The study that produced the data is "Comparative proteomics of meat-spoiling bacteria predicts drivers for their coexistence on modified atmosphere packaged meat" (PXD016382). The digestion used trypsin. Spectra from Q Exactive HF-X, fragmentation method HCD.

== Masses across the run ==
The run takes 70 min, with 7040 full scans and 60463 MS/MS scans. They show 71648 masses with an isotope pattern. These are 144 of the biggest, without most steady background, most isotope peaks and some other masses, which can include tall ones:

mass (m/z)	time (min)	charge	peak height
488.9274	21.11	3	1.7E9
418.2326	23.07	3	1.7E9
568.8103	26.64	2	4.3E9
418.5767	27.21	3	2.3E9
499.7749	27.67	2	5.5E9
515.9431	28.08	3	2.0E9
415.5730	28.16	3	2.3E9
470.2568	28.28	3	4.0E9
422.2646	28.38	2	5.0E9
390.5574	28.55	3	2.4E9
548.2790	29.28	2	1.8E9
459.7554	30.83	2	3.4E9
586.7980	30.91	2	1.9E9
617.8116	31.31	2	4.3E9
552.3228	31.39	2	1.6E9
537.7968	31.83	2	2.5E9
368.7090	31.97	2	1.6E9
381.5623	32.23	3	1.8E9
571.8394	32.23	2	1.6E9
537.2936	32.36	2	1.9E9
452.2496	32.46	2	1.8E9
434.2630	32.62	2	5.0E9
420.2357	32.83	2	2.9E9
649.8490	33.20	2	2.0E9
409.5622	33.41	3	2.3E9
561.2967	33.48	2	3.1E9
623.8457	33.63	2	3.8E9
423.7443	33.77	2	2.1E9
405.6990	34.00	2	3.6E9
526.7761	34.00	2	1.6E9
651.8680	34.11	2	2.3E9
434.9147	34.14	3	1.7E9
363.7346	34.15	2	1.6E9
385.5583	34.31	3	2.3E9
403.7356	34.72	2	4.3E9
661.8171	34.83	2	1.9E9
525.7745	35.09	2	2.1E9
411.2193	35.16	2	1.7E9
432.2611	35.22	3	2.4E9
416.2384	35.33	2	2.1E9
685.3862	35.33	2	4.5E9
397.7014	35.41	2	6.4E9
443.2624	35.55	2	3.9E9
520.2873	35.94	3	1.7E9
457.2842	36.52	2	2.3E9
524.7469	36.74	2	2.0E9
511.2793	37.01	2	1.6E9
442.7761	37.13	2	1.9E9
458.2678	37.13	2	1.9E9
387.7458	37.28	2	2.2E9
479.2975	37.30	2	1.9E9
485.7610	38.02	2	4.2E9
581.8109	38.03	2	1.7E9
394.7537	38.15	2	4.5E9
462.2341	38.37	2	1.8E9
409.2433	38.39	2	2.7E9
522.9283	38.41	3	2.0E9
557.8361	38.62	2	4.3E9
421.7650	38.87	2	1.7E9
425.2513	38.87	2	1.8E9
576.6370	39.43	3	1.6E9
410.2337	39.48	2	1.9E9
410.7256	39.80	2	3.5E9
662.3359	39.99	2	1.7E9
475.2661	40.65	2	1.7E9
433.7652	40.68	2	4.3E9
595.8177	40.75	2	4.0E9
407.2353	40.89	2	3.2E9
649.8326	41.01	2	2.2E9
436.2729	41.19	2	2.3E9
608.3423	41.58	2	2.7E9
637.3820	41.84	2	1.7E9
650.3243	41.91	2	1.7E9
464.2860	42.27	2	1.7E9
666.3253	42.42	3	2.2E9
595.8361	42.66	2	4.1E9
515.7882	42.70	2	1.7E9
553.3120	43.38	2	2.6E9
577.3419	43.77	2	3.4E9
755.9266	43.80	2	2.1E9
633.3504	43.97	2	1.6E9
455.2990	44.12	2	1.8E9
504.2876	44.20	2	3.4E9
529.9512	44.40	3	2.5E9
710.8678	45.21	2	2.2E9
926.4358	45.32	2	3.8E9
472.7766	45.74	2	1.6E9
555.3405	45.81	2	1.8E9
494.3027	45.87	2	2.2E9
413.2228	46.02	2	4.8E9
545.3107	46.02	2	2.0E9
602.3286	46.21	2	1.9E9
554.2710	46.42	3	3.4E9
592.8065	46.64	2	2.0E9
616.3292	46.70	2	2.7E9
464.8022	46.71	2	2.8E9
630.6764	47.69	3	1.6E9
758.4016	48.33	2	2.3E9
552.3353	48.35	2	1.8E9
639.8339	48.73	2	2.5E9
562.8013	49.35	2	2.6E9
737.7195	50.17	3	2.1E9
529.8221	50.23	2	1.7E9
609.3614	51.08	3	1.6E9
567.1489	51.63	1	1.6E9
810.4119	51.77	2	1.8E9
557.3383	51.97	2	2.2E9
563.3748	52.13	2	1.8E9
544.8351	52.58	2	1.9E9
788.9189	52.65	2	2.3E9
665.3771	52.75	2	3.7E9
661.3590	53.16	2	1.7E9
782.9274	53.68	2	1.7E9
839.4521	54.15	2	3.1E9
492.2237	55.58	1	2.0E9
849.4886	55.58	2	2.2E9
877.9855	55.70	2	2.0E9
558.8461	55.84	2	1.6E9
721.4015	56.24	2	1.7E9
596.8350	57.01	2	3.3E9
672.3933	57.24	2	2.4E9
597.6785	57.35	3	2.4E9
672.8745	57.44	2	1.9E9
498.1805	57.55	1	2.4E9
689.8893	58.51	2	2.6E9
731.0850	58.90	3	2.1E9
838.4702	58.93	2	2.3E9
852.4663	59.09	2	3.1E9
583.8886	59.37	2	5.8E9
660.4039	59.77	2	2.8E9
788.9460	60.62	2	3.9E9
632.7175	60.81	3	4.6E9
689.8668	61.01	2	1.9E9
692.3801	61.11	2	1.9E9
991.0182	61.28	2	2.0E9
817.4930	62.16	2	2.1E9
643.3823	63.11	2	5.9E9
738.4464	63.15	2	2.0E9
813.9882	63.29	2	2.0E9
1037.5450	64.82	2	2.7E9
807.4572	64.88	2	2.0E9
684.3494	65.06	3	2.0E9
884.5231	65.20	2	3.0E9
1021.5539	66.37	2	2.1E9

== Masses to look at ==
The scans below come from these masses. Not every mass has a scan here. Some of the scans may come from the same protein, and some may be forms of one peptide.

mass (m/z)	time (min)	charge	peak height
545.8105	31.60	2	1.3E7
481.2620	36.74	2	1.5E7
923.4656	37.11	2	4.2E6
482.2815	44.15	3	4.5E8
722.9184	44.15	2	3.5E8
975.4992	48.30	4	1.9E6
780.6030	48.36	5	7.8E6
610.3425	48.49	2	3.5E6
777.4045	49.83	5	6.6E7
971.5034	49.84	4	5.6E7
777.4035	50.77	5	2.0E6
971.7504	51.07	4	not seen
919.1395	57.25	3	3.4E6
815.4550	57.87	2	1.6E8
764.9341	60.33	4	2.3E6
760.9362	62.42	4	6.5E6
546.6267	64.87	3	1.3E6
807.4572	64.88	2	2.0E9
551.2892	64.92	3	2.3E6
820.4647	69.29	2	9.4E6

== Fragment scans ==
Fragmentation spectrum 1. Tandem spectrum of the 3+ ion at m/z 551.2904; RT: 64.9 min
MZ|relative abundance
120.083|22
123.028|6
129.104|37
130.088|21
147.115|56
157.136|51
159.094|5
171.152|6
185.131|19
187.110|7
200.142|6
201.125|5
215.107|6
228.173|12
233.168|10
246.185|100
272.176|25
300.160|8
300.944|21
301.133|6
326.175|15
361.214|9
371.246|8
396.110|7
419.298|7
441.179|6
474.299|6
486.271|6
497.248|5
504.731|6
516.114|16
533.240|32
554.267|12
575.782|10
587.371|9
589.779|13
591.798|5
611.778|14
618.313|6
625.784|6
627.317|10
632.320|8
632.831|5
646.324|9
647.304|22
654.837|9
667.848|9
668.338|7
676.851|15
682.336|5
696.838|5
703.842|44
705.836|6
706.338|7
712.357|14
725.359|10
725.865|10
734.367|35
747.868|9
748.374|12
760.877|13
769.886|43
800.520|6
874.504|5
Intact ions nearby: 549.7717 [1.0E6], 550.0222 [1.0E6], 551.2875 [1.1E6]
Assignments:
y1 +K	147.115
y2 +V	246.185
y3 +D	361.214
y4 +L	474.299
y10 2+	591.798
y11 2+ +A	627.317
y12 2+ +V	676.851
y13 2+ +D	734.367
y14 2+ +A	769.886
b2 +LA	185.131
b3 +D	300.160
y1-H2O	129.104
y1-NH3	130.088
y2-H2O	228.173
y11-H2O 2+	618.313
y12-H2O 2+	667.848
y12-NH3 2+	668.338
y13-H2O 2+	725.359
y14-H2O 2+	760.877
a2	157.136
int DV-CO	187.110
int DV	215.107
y13-H2O 2+ M+1	725.865
Best candidate: LADVAPTMLDLLDVK plus a calcium ion in place of two protons (+37.947 Da), site not determined [90%]

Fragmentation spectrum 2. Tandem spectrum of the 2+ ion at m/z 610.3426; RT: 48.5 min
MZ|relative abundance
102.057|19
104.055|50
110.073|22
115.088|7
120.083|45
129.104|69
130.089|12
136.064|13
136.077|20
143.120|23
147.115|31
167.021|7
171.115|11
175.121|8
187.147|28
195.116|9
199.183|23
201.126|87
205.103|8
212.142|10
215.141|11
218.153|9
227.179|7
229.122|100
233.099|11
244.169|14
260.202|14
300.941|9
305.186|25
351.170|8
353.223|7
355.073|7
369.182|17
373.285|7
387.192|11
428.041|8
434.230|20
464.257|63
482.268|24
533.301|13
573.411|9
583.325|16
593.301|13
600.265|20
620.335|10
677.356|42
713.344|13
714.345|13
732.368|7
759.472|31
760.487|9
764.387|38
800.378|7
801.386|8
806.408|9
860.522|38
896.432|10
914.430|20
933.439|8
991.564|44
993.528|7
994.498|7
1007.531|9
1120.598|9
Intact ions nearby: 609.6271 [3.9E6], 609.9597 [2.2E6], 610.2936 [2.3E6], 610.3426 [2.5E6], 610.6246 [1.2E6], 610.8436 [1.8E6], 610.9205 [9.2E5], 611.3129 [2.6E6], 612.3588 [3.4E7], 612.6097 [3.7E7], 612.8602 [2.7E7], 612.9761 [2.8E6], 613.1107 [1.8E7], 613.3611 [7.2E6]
Assignments:
y1 +K	147.115
y2 +I	260.202
y3 +I	373.285
y5 +SL	573.411
y7 +GE	759.472
y8 +T	860.522
y9 +M	991.564
y10 +E	1120.598
b2 +VE	229.122
y1-H2O	129.104
y1-NH3	130.089
a2	201.126
int GESL	387.192
imm. E	102.057
imm. M	104.055
Best candidate: VEMTGESLIIK [99%]

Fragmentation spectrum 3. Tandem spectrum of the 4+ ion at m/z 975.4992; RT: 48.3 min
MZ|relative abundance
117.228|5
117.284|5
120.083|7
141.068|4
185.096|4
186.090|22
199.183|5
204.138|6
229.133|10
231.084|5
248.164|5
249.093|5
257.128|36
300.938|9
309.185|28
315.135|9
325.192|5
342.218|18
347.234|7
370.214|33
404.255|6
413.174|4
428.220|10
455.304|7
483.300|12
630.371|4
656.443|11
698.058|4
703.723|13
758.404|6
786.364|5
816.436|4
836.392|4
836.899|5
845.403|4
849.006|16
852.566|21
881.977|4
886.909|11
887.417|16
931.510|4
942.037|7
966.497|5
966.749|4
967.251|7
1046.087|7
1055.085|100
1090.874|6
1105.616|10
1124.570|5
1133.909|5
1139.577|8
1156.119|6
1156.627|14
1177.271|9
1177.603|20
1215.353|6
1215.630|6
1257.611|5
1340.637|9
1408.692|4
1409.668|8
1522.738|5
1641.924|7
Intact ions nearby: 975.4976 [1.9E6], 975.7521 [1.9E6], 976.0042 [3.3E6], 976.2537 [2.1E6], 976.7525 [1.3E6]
Assignments:
y2 +TK	248.164
y3 +V	347.234
y6 +PVI	656.443
y8 +PV	852.566
y16 2+	849.006
y18 2+ +GE	942.037
y20 2+ +PE	1055.085
y20 3+	703.723
y21 2+ +T	1105.616
y32 3+	1139.577
y33 3+ +I	1177.271
b3 +GGA	186.090
b4 +A	257.128
b5 +I	370.214
b6 +I	483.300
b7 +F	630.371
b9 +AD	816.436
b12 +HGN	1124.570
b14 +SE	1340.637
y20-H2O 2+	1046.087
b17-H2O 2+	836.392
b18-H2O 2+	886.909
a4	229.133
a5	342.218
a6	455.304
int TM[Oxidation]-H2O	231.084
int TM[Oxidation]	249.093
int PEGE	413.174
imm. F	120.083
b17-H2O 2+ M+1	836.899
b18-H2O 2+ M+1	887.417
y33 3+ M+1	1177.603
Best candidate: GGAAIIFADHGNSETM[Oxidation]TTPEGEPHTAHTTVPVPVIVTK [90%]

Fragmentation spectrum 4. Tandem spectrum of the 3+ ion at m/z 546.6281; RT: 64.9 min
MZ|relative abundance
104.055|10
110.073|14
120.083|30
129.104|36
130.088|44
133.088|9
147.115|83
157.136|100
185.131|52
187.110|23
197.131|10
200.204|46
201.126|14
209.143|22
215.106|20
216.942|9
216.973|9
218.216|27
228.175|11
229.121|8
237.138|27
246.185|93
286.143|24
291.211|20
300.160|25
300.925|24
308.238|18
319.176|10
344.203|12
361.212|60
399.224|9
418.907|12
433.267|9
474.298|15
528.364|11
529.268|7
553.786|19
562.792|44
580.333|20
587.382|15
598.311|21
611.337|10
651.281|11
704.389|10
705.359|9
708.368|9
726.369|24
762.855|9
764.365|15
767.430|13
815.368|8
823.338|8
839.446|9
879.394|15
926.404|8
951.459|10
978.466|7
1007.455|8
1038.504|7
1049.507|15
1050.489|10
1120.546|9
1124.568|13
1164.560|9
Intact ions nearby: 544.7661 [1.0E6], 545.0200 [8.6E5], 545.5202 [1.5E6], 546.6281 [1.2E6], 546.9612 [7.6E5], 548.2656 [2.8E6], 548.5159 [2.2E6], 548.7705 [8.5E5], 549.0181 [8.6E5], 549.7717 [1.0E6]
Compared with scan 1, this peptide measures about 13.99 Da lighter. Shared peaks include scan 1's b2, b3, y1, y2, y3 and y4.
Assignments:
y1 +K	147.115
y2 +V	246.185
y3 +D	361.212
y4 +L	474.298
y5 +L	587.382
y6 +D[Cation:Al]	726.369
y7 +L	839.446
b2 +LA	185.131
b3 +D	300.160
b4 +V	399.224
b11	1164.560
y1-H2O	129.104
y1-NH3	130.088
y2-H2O	228.175
y6-H2O	708.368
a2	157.136
int DV-CO	187.110
int LD-CO	201.126
int DV	215.106
int LD	229.121
int ADV	286.143
imm. M	104.055
Best candidate: LADVAPTMLDLLDVK + an aluminium ion in place of three protons (+23.958 Da) (site open) [90%]

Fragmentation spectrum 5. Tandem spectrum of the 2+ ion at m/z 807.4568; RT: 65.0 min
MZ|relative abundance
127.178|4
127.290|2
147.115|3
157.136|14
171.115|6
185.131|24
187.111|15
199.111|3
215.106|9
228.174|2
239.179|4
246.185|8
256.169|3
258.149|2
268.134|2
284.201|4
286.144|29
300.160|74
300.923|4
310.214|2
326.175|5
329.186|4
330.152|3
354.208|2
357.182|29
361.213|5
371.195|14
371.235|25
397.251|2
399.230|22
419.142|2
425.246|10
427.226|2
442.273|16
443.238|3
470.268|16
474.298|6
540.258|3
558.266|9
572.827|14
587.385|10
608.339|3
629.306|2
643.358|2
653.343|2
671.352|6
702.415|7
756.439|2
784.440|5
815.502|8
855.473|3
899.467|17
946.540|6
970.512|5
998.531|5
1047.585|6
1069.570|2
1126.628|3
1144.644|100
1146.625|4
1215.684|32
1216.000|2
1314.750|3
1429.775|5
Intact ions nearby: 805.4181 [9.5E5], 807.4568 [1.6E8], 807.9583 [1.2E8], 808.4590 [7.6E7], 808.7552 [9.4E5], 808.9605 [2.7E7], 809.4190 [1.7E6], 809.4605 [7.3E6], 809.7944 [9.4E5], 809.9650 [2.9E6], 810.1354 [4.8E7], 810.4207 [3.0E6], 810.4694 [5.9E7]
Compared with scan 4, this peptide measures about 23.96 Da lighter. Recurring here: that scan's b2, b3, b4, y1, y2, y3, y4 and y5. Moved by the same mass: that scan's y6 to 702.415.
Assignments:
y1 +K	147.115
y2 +V	246.185
y3 +D	361.213
y4 +L	474.298
y5 +L	587.385
y6 +D	702.415
y7 +L	815.502
y8 +M	946.540
y9 +T	1047.585
y10 +P	1144.644
y10 2+	572.827
y11 +A	1215.684
y11 2+	608.339
y12 +V	1314.750
y13 +D	1429.775
b2 +LA	185.131
b3 +D	300.160
b4 +V	399.230
b5 +A	470.268
y2-H2O	228.174
y10-H2O	1126.628
a2	157.136
a4	371.235
a5	442.273
int VA	171.115
int DV-CO	187.111
int PT	199.111
int DV	215.106
int ADV	286.144
int PTM	330.152
int ADVA	357.182
int PTML	443.238
int PTMLD	558.266
int PTMLDL	671.352
Best candidate: LADVAPTMLDLLDVK [99%]

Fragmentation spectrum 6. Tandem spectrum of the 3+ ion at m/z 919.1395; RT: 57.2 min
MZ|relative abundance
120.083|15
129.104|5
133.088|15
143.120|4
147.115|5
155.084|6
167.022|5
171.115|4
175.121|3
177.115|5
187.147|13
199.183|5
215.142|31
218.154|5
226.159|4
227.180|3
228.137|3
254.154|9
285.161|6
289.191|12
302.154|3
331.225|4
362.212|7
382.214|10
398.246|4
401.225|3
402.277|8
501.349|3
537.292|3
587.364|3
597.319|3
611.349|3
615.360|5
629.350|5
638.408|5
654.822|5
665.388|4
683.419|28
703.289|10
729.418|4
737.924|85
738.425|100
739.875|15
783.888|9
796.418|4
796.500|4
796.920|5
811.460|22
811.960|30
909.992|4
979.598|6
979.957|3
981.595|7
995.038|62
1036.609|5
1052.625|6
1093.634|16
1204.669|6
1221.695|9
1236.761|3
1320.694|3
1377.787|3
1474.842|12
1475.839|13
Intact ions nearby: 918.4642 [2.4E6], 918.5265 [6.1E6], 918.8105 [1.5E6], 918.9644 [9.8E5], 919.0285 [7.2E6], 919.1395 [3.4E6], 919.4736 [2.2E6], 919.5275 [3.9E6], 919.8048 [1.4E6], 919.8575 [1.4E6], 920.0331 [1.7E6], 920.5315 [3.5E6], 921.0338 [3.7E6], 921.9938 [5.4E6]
Assignments:
y1 +K	147.115
y7	683.419
y8 +L	796.500
y10 +NA	981.595
y11 +A	1052.625
b12 2+	703.289
b18 2+	979.957
y1-H2O	129.104
imm. F	120.083
Best candidate: HQWMSQSDFSNGIALANALPGPIATK selected as M+1 [55%]; else something unlisted [45%]

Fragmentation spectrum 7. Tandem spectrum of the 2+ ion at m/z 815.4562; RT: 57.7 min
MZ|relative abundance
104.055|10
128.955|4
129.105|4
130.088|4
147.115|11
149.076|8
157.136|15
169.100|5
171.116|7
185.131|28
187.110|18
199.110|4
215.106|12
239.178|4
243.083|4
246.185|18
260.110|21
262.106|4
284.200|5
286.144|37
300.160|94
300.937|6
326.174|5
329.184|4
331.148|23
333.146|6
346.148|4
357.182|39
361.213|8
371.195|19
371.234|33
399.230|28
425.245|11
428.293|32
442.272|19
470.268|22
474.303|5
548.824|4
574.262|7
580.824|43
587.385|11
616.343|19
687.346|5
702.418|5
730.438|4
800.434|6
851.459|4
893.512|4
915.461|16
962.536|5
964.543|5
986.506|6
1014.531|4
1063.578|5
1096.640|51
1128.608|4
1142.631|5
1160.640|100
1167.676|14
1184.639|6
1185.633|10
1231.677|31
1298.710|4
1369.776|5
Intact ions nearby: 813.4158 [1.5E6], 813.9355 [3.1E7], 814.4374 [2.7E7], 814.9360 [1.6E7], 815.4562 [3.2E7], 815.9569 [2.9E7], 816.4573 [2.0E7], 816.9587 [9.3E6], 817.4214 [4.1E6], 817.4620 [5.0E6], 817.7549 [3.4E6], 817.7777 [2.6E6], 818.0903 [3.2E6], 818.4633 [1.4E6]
Against scan 5, this peptide measures about 16.00 Da heavier. The peaks in common include scan 5's b4, b5, y1, y2, y3, y4, y5 and y6. Shifted by that mass, divided by the ion's charge: that scan's y8 to 962.536, y9 to 1063.578, y10 to 1160.640, y10 2+ to 580.824, y11 to 1231.677.
Assignments:
y1 +K	147.115
y2 +V	246.185
y3 +D	361.213
y4 +L	474.303
y5 +L	587.385
y6 +D	702.418
y8 +M[Oxidation]L	962.536
y9 +T	1063.578
y10 +P	1160.640
y10 2+	580.824
y11 +A	1231.677
y11 2+	616.343
b2 +LA	185.131
b3 +D	300.160
b4 +V	399.230
b5 +A	470.268
y1-H2O	129.105
y1-NH3	130.088
y10-CH4SO	1096.640
y10-H2O	1142.631
y10-CH4SO 2+	548.824
y11-CH4SO	1167.676
a2	157.136
a4	371.234
a5	442.272
int AP	169.100
int VA	171.116
int DV-CO	187.110
int PT	199.110
int DV	215.106
int ADV	286.144
int PTM[Oxidation]	346.148
int ADVA	357.182
int PTM[Oxidation]LD	574.262
int PTM[Oxidation]LDL	687.346
imm. M	104.055
Best candidate: LADVAPTM[Oxidation]LDLLDVK [99%]

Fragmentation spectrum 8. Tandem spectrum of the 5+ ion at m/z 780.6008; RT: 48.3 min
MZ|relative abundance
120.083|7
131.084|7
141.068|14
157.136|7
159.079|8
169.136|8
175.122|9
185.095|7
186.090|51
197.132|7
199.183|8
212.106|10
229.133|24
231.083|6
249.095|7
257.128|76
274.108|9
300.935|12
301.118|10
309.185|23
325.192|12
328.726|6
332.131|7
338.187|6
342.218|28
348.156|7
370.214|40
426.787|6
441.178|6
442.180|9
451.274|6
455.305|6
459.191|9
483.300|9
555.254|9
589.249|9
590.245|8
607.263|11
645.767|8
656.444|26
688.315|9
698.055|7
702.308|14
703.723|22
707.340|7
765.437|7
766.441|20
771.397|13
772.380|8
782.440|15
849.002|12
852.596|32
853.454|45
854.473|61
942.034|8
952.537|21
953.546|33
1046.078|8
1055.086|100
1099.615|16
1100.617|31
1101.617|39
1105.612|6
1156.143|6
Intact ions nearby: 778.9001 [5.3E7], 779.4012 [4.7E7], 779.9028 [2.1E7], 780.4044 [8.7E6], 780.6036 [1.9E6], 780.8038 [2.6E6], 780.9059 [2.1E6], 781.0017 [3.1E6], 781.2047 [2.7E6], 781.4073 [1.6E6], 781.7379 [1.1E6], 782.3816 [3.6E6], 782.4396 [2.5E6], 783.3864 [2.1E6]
Same neutral mass as scan 3, in a different charge state and at about the same time. The peaks in common include that scan's b5, b6, y6, y16 2+, y18 2+, y20 2+, y20 3+ and y21 2+.
Assignments:
y6	656.444
y6 2+	328.726
y8 2+ +PV	426.787
y16 2+	849.002
y18 2+ +GE	942.034
y20 2+ +PE	1055.086
y20 3+	703.723
y21 2+ +T	1105.612
y22 2+ +T	1156.143
b3 +GGA	186.090
b4 +A	257.128
b5 +I	370.214
b6 +I	483.300
y20-H2O 2+	1046.078
a4	229.133
a5	342.218
a6	455.305
imm. F	120.083
Best candidate: GGAAIIFADHGNSETM[Oxidation]TTPEGEPHTAHTTVPVPVIVTK [90%]

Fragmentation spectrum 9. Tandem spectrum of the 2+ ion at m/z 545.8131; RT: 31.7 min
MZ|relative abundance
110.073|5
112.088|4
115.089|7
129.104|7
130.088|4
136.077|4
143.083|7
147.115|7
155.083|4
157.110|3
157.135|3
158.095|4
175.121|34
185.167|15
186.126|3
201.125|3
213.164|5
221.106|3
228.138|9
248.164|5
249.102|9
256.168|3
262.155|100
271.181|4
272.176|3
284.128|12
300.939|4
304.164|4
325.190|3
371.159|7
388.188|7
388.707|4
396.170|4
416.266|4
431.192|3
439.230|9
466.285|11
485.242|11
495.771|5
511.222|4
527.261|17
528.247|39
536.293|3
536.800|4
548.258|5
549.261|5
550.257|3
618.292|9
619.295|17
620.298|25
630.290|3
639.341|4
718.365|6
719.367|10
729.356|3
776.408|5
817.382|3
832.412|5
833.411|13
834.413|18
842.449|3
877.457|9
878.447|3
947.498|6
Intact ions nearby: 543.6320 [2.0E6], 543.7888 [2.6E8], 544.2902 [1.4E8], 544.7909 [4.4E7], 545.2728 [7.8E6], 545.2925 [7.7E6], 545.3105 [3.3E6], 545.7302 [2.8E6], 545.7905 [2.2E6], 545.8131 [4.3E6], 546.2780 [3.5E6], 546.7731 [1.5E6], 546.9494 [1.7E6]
Assignments:
y1 +K	147.115
y2 +T	248.164
y5 +DYI	639.341
y6 +H	776.408
y6 2+	388.707
y7 +T	877.457
y7 2+	439.230
y8 2+ +L	495.771
b2 +VL	213.164
b6	729.356
b7 +I	842.449
y1-H2O	129.104
y1-NH3	130.088
a2	185.167
parent-H2O 2+	536.293
parent-NH3 2+	536.800
imm. H	110.073
imm. Y	136.077
Best candidate: VLTHDYITK selected as M+1 [95%]

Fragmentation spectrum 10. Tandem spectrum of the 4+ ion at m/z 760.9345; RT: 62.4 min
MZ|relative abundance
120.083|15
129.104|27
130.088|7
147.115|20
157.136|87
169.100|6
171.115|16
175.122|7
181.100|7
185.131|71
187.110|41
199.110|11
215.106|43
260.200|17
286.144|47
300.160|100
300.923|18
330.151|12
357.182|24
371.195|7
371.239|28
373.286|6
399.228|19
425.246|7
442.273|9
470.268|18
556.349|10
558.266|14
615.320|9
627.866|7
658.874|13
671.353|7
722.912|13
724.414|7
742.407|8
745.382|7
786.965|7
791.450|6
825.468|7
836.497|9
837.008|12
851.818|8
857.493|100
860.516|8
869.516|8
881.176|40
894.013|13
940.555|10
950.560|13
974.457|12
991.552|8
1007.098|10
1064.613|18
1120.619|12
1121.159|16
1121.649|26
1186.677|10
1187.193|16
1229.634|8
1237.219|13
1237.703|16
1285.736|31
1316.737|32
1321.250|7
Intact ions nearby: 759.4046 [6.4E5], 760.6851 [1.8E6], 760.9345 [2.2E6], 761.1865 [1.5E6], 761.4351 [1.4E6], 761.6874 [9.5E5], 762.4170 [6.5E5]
Assignments:
y1 +K	147.115
y2 +I	260.200
y3 +I	373.286
y8	860.516
y9 +M	991.552
y10 +E	1120.619
y12 +PV	1316.737
y12 2+	658.874
y13 2+ +K	722.912
y14 2+ +K	786.965
y15 2+ +V	836.497
y16 2+ +D	894.013
y17 2+ +L	950.560
y18 2+ +L	1007.098
y19 2+ +D	1064.613
y20 2+ +L	1121.159
y21 2+ +M	1186.677
y21 3+	791.450
y22 2+ +T	1237.219
y23 2+ +P	1285.736
y23 3+	857.493
y24 2+ +A	1321.250
y24 3+	881.176
b2 +LA	185.131
b3 +D	300.160
b4 +V	399.228
b5 +A	470.268
y1-H2O	129.104
y1-NH3	130.088
y7-H2O 2+	371.239
a2	157.136
a5	442.273
int AP	169.100
int VA	171.115
int PT-H2O	181.100
int DV-CO	187.110
int PT	199.110
int DV	215.106
int ADV	286.144
int PTM	330.151
int ADVA	357.182
int PTMLD	558.266
int PTMLDL	671.353
Best candidate: LADVAPTMLDLLDVKKPVEMTGESLIIK selected as M+1 [99%]

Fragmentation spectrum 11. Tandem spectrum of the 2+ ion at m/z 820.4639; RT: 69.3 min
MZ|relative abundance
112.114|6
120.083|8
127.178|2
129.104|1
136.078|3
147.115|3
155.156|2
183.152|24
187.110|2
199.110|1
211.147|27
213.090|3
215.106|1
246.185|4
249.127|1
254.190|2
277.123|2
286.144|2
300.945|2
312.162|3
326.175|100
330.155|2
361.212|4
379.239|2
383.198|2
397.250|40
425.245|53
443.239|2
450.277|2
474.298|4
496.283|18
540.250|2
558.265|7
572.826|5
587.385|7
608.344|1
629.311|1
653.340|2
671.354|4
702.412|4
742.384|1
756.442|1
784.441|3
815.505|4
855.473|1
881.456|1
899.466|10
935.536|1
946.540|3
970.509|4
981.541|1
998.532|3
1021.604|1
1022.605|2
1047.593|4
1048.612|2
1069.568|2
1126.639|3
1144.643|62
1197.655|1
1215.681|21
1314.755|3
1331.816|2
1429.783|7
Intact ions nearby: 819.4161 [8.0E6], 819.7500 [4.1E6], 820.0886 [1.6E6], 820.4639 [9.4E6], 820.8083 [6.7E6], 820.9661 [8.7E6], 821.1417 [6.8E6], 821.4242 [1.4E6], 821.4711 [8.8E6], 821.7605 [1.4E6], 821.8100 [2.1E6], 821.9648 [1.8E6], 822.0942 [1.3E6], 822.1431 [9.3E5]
Compared with scan 5, the neutral mass is about 26.01 Da heavier. Recurring here: scan 5's y8, y9, y10, y10 2+, y11, y11 2+, y12 and y13. Shifted by that mass: scan 5's b2 to 211.147, b3 to 326.175, b4 to 425.245, b5 to 496.283.
Assignments:
y1 +K	147.115
y2 +V	246.185
y3 +D	361.212
y4 +L	474.298
y5 +L	587.385
y6 +D	702.412
y7 +L	815.505
y8 +M	946.540
y9 +T	1047.593
y10 +P	1144.643
y10 2+	572.826
y11 +A	1215.681
y11 2+	608.344
y12 +V	1314.755
y13 +D	1429.783
b2 +[Delta:H(2)C(2)]-LA	211.147
b3 +D	326.175
b4 +V	425.245
b5 +A	496.283
y1-H2O	129.104
y10-H2O	1126.639
a1	112.114
a2	183.152
a4	397.250
int DV-CO	187.110
int PT	199.110
int DV	215.106
int ADV	286.144
int PTM	330.155
int DVAP	383.198
int PTML	443.239
int PTMLD	558.265
int PTMLDL	671.354
Best candidate: [Delta:H(2)C(2)]-LADVAPTMLDLLDVK [90%]

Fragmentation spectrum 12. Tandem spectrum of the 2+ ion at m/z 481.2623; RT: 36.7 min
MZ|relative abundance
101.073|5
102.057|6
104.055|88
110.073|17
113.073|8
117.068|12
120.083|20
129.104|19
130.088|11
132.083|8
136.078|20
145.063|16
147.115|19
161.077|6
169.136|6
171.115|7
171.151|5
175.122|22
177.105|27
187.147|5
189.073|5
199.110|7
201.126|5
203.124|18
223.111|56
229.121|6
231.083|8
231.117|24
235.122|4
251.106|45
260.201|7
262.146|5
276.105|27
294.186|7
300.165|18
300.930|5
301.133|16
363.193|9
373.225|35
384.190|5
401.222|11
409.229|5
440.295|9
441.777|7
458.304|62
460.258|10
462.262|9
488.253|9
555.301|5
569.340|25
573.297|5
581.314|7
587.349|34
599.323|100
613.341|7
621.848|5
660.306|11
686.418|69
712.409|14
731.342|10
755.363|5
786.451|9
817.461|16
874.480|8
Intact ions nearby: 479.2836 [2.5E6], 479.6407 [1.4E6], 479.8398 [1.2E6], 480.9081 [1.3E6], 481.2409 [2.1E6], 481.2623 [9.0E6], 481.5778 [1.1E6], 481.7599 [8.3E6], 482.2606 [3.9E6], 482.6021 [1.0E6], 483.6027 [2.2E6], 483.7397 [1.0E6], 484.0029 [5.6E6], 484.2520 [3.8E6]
Assignments:
y1 +K	147.115
y2 +I	260.201
y4 +PT	458.304
y5 +E	587.349
y6 +V	686.418
y7 +M	817.461
y8 +G	874.480
b2 +SG	145.063
b3 +M	276.105
y1-H2O	129.104
y1-NH3	130.088
y4-H2O	440.295
y5-H2O	569.340
a2	117.068
imm. E	102.057
imm. M	104.055
Best candidate: SGMVEPTIK [99%]

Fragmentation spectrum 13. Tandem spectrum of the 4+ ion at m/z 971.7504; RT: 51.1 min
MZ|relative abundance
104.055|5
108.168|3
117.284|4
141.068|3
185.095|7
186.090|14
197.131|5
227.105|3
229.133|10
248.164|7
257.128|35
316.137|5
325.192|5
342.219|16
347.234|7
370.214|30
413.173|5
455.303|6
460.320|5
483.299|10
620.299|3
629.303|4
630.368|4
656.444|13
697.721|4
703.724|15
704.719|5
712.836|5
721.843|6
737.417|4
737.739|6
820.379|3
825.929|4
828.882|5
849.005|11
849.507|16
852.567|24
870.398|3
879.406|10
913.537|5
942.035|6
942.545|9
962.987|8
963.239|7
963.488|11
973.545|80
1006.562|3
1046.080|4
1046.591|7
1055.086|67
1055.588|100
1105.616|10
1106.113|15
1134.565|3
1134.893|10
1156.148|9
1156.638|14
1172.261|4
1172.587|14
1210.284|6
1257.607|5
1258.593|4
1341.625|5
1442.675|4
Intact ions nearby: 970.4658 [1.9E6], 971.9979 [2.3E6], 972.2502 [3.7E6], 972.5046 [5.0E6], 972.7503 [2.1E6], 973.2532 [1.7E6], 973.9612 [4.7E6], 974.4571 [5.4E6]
Compared with scan 8, the neutral mass is about 15.00 Da lighter. Recurring here: that scan's b5, b6, y6, y16 2+, y18 2+, y20 2+, y20 3+ and y21 2+.
Assignments:
y2 +TK	248.164
y3 +V	347.234
y4 +I	460.320
y6 +PV	656.444
y8 +PV	852.567
y16 2+	849.005
y18 2+ +GE	942.035
y19 2+ +E	1006.562
y20 2+ +P	1055.086
y20 3+	703.724
y21 2+ +T	1105.616
y32 3+	1134.565
y33 3+ +I	1172.261
b3 +GGA	186.090
b4 +A	257.128
b5 +I	370.214
b6 +I	483.299
b7 +F	630.368
b14	1341.625
b15 +T	1442.675
b15 2+	721.843
y20-H2O 2+	1046.080
b15-H2O 2+	712.836
b17-H2O 2+	828.882
b18-H2O 2+	879.406
a4	229.133
a5	342.219
a6	455.303
int VP	197.131
int PE	227.105
int PEGE	413.173
imm. M	104.055
y16 2+ M+1	849.507
y18 2+ M+1	942.545
y20-H2O 2+ M+1	1046.591
y20 2+ M+1	1055.588
y21 2+ M+1	1106.113
y32 3+ M+1	1134.893
y33 3+ M+1	1172.587
Best candidate: GGAAIIFADHGN[Deamidated]SETMTTPEGEPHTAHTTVPVPVIVTK [80%]; else something unlisted [20%]

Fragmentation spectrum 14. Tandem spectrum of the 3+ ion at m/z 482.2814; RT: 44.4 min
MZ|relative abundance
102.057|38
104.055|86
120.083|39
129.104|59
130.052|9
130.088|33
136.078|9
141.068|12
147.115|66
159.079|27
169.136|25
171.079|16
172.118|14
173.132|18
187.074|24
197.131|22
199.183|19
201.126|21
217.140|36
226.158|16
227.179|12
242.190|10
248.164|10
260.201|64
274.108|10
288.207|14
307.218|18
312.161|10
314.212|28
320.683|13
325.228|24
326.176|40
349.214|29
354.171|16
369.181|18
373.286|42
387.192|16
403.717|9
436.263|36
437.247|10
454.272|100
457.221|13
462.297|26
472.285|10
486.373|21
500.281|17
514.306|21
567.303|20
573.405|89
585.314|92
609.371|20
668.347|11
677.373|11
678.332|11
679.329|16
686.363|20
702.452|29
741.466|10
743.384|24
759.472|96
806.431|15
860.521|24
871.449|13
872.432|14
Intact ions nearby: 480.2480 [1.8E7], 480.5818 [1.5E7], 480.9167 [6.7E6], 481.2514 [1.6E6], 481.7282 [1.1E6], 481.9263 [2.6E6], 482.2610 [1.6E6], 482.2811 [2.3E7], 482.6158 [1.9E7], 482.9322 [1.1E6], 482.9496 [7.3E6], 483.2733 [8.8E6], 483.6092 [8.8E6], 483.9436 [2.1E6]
Compared with scan 2, this peptide measures about 225.15 Da heavier. The peaks in common include that scan's y1, y2, y3, y5, y7 and y8. Shifted by that mass: that scan's b2 to 454.272 (b4 here).
Assignments:
y1 +K	147.115
y2 +I	260.201
y3 +I	373.286
y4 +L	486.373
y5 +S	573.405
y6 +E	702.452
y7 +G	759.472
y8 +T	860.521
b2 +KP	226.158
b3 +V	325.228
b4 +E	454.272
b5 +M	585.314
b6 +T	686.363
b7 +G	743.384
b8 +E	872.432
y1-H2O	129.104
y1-NH3	130.088
y2-H2O	242.190
y7-H2O	741.466
b3-H2O	307.218
b4-H2O	436.263
b4-NH3	437.247
b5-H2O	567.303
b6-H2O	668.347
int TG-H2O	141.068
int TG	159.079
int PV-CO	169.136
int SL-CO	173.132
int GE	187.074
int PV	197.131
int LI-CO	199.183
int SL	201.126
int LI	227.179
int GES	274.108
int SLI	314.212
int PVE	326.176
int GESL	387.192
int PVEM	457.221
imm. E	102.057
imm. M	104.055
Best candidate: KPVEMTGESLIIK [99%]

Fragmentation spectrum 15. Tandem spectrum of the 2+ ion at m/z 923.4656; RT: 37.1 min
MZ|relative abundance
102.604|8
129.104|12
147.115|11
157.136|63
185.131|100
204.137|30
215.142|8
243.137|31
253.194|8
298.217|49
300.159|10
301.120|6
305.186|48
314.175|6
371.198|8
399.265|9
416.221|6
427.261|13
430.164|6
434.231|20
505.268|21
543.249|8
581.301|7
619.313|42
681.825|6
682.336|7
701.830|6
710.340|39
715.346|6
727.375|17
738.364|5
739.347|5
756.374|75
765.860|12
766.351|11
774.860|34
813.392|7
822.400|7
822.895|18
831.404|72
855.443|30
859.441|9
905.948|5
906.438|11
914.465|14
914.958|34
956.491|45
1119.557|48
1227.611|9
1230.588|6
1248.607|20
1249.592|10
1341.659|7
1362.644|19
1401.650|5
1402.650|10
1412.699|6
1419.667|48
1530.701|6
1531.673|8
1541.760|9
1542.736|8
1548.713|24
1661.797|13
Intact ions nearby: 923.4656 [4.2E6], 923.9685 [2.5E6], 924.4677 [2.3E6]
Assignments:
y1 +K	147.115
y2 +G	204.137
y3 +T	305.186
y4 +E	434.231
y5 +A	505.268
y6 +N	619.313
y7 +H	756.374
y8 +V	855.443
y9 +T	956.491
y10 +Y	1119.557
y11 +E	1248.607
y12 +N	1362.644
y12 2+	681.825
y13 +G	1419.667
y13 2+	710.340
y14 +E	1548.713
y14 2+	774.860
y15 +L	1661.797
y15 2+	831.404
b2 +AI	185.131
b3 +L	298.217
b4 +E	427.261
b7 +GNE	727.375
b11	1227.611
b12 +N	1341.659
b13 +A	1412.699
y1-H2O	129.104
y4-H2O	416.221
y7-H2O	738.364
y7-NH3	739.347
y11-H2O	1230.588
y13-H2O	1401.650
y13-NH3	1402.650
y13-NH3 2+	701.830
y14-H2O	1530.701
y14-NH3	1531.673
y14-H2O 2+	765.860
y14-NH3 2+	766.351
y15-H2O 2+	822.400
y15-NH3 2+	822.895
b6-NH3	581.301
b15-NH3 2+	813.392
a2	157.136
a4	399.265
parent-H2O 2+	914.465
parent-NH3 2+	914.958
int LE-CO	215.142
int LE	243.137
int LEG	300.159
int EGN	301.120
int EGNE	430.164
Best candidate: AILEGNEYTVHNAETGK [99%]

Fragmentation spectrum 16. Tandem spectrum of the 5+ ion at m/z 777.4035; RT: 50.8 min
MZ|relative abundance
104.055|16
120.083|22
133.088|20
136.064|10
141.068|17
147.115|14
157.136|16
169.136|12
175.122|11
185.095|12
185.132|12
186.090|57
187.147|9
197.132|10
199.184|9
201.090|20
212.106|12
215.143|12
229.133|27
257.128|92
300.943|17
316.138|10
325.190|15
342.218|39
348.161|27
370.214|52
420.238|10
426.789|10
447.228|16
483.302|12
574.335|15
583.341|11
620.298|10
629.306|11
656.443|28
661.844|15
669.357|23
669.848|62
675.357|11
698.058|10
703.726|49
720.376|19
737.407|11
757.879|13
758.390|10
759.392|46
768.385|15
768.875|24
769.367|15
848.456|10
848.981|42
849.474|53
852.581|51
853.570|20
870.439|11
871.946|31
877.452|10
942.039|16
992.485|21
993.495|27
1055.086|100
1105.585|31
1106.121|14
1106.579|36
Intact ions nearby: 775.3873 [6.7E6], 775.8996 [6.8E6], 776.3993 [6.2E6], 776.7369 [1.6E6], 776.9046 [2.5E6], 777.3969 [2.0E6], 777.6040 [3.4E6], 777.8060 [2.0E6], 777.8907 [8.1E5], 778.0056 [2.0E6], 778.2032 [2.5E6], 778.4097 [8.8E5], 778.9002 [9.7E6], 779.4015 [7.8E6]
Relative to scan 8, the neutral mass is about 15.99 Da lighter. The peaks in common include scan 8's b4, b5, b6, y6, y8 2+, y18 2+, y20 2+ and y20 3+.
Assignments:
y1 +K	147.115
y6	656.443
y8 2+ +PV	426.789
y18 2+	942.039
y20 2+ +PE	1055.086
y20 3+	703.726
y21 3+ +T	737.407
y24 3+ +TMT	848.456
b3 +GGA	186.090
b4 +A	257.128
b5 +I	370.214
b6 +I	483.302
a4	229.133
a5	342.218
int IFAD	447.228
imm. M	104.055
imm. F	120.083
Best candidate: GGAAIIFADHGNSETMTTPEGEPHTAHTTVPVPVIVTK [90%]

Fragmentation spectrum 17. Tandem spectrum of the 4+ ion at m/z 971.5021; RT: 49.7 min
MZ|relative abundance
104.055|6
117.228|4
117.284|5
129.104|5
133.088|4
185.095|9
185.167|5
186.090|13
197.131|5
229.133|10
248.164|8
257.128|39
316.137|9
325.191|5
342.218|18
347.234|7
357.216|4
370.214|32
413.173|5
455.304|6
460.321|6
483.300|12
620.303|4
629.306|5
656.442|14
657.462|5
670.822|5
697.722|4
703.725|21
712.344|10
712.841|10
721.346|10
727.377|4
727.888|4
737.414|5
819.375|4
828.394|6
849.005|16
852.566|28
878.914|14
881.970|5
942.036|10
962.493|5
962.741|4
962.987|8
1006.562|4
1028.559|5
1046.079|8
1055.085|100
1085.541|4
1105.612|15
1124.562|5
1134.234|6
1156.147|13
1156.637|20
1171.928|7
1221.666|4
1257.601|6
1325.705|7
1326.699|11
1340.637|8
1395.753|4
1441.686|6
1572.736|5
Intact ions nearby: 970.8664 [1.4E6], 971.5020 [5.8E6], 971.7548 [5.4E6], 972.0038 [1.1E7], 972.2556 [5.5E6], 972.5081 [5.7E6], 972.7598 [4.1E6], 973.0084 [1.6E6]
The same neutral mass as scan 16, in a different charge state. The peaks in common include scan 16's b4, b5, b6, y6, y18 2+, y20 2+, y20 3+ and y21 3+.
Assignments:
y2 +TK	248.164
y3 +V	347.234
y4 +I	460.321
y6 +PV	656.442
y8 +PV	852.566
y16 2+	849.005
y18 2+ +GE	942.036
y19 2+ +E	1006.562
y20 2+ +P	1055.085
y20 3+	703.725
y21 2+ +T	1105.612
y21 3+	737.414
y22 2+ +T	1156.147
y23 2+ +M	1221.666
y32 3+	1134.234
y33 3+ +I	1171.928
b3 +GGA	186.090
b4 +A	257.128
b5 +I	370.214
b6 +I	483.300
b12	1124.562
b14 +SE	1340.637
b14 2+	670.822
b15 +T	1441.686
b15 2+	721.346
b16 +M	1572.736
y1-H2O	129.104
y20-H2O 2+	1046.079
b15-H2O 2+	712.344
b15-NH3 2+	712.841
b17-H2O 2+	828.394
b18-H2O 2+	878.914
a4	229.133
a5	342.218
a6	455.304
int VP	197.131
int PEGE	413.173
imm. M	104.055
Best candidate: GGAAIIFADHGNSETMTTPEGEPHTAHTTVPVPVIVTK [90%]

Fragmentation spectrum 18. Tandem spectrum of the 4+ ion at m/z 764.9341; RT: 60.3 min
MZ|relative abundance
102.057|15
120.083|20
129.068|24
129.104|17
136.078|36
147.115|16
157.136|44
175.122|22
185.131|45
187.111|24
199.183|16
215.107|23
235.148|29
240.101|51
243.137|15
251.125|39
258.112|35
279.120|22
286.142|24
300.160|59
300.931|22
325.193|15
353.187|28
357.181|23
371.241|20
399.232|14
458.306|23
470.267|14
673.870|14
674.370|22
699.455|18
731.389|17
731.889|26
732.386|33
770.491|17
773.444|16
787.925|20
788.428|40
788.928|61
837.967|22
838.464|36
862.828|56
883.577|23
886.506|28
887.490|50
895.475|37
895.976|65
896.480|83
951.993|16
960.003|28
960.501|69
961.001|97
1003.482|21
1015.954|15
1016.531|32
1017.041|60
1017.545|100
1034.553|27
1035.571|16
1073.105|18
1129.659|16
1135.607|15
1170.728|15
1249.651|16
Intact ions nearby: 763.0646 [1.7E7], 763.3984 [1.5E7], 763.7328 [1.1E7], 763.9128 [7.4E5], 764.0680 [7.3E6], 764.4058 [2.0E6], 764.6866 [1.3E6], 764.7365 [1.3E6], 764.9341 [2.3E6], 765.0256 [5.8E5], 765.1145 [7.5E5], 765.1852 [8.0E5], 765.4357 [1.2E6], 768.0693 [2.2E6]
Assignments:
y1 +K	147.115
y23 3+	862.828
y24 3+ +A	886.506
b2 +LA	185.131
b3 +D	300.160
b4 +V	399.232
b5 +A	470.267
y1-H2O	129.104
a2	157.136
imm. E	102.057
Best candidate: LADVAPTMLDLLDVKKPVEM[Oxidation]TGESLIIK selected as M+1 [50%]; else LADVAPTM[Oxidation]LDLLDVKKPVEMTGESLIIK selected as M+1 [10%]; else something unlisted [40%]

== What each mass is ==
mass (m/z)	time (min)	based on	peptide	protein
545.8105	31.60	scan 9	VLTHDYITK selected as M+1	kdpE
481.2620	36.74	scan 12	SGMVEPTIK	pgm
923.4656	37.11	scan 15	AILEGNEYTVHNAETGK	kdpE
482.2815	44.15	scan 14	KPVEMTGESLIIK	pgm
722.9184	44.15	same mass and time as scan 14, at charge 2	KPVEMTGESLIIK	pgm
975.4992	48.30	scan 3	GGAAIIFADHGNSETM[Oxidation]TTPEGEPHTAHTTVPVPVIVTK	pgm
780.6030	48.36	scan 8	GGAAIIFADHGNSETM[Oxidation]TTPEGEPHTAHTTVPVPVIVTK	pgm
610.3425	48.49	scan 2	VEMTGESLIIK	pgm
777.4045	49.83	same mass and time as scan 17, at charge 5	GGAAIIFADHGNSETMTTPEGEPHTAHTTVPVPVIVTK	pgm
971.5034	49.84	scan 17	GGAAIIFADHGNSETMTTPEGEPHTAHTTVPVPVIVTK	pgm
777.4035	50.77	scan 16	GGAAIIFADHGNSETMTTPEGEPHTAHTTVPVPVIVTK	pgm
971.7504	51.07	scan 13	GGAAIIFADHGN[Deamidated]SETMTTPEGEPHTAHTTVPVPVIVTK (uncertain)	pgm, if the peptide is right
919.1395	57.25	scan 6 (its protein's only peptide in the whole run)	HQWMSQSDFSNGIALANALPGPIATK selected as M+1 (uncertain)	chrA, if the peptide is right (rests on one peptide)
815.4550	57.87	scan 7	LADVAPTM[Oxidation]LDLLDVK	pgm
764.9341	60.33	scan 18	LADVAPTMLDLLDVKKPVEM[Oxidation]TGESLIIK selected as M+1 (only a guess)	pgm, if the peptide is right
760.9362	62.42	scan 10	LADVAPTMLDLLDVKKPVEMTGESLIIK selected as M+1	pgm
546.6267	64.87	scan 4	LADVAPTMLDLLDVK plus an aluminium ion in place of three protons (+23.958 Da), site not determined	pgm
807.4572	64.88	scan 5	LADVAPTMLDLLDVK	pgm
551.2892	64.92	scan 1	LADVAPTMLDLLDVK, carrying a calcium ion in place of two protons (+37.947 Da) at an undetermined site	pgm
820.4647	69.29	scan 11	[Delta:H(2)C(2)]-LADVAPTMLDLLDVK	pgm

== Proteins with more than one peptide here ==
- Scans 1, 2, 3, 4, 5, 7, 8, 10, 11, 12, 14, 16 and 17: 6 peptides of 2,3-bisphosphoglycerate-independent phosphoglycerate mutase (pgm, A0A2X0R8V4). These scans cover residues 406-414, 434-471 and 482-509 of its 509 residues. Scans 13 and 18 may belong here too.
- Scans 9 and 15: 2 peptides of DNA-binding response regulator in two-component regulatory system with KdpD (kdpE, A0A2X0QFK5). These scans cover residues 20-36 and 171-179 of its 228 residues.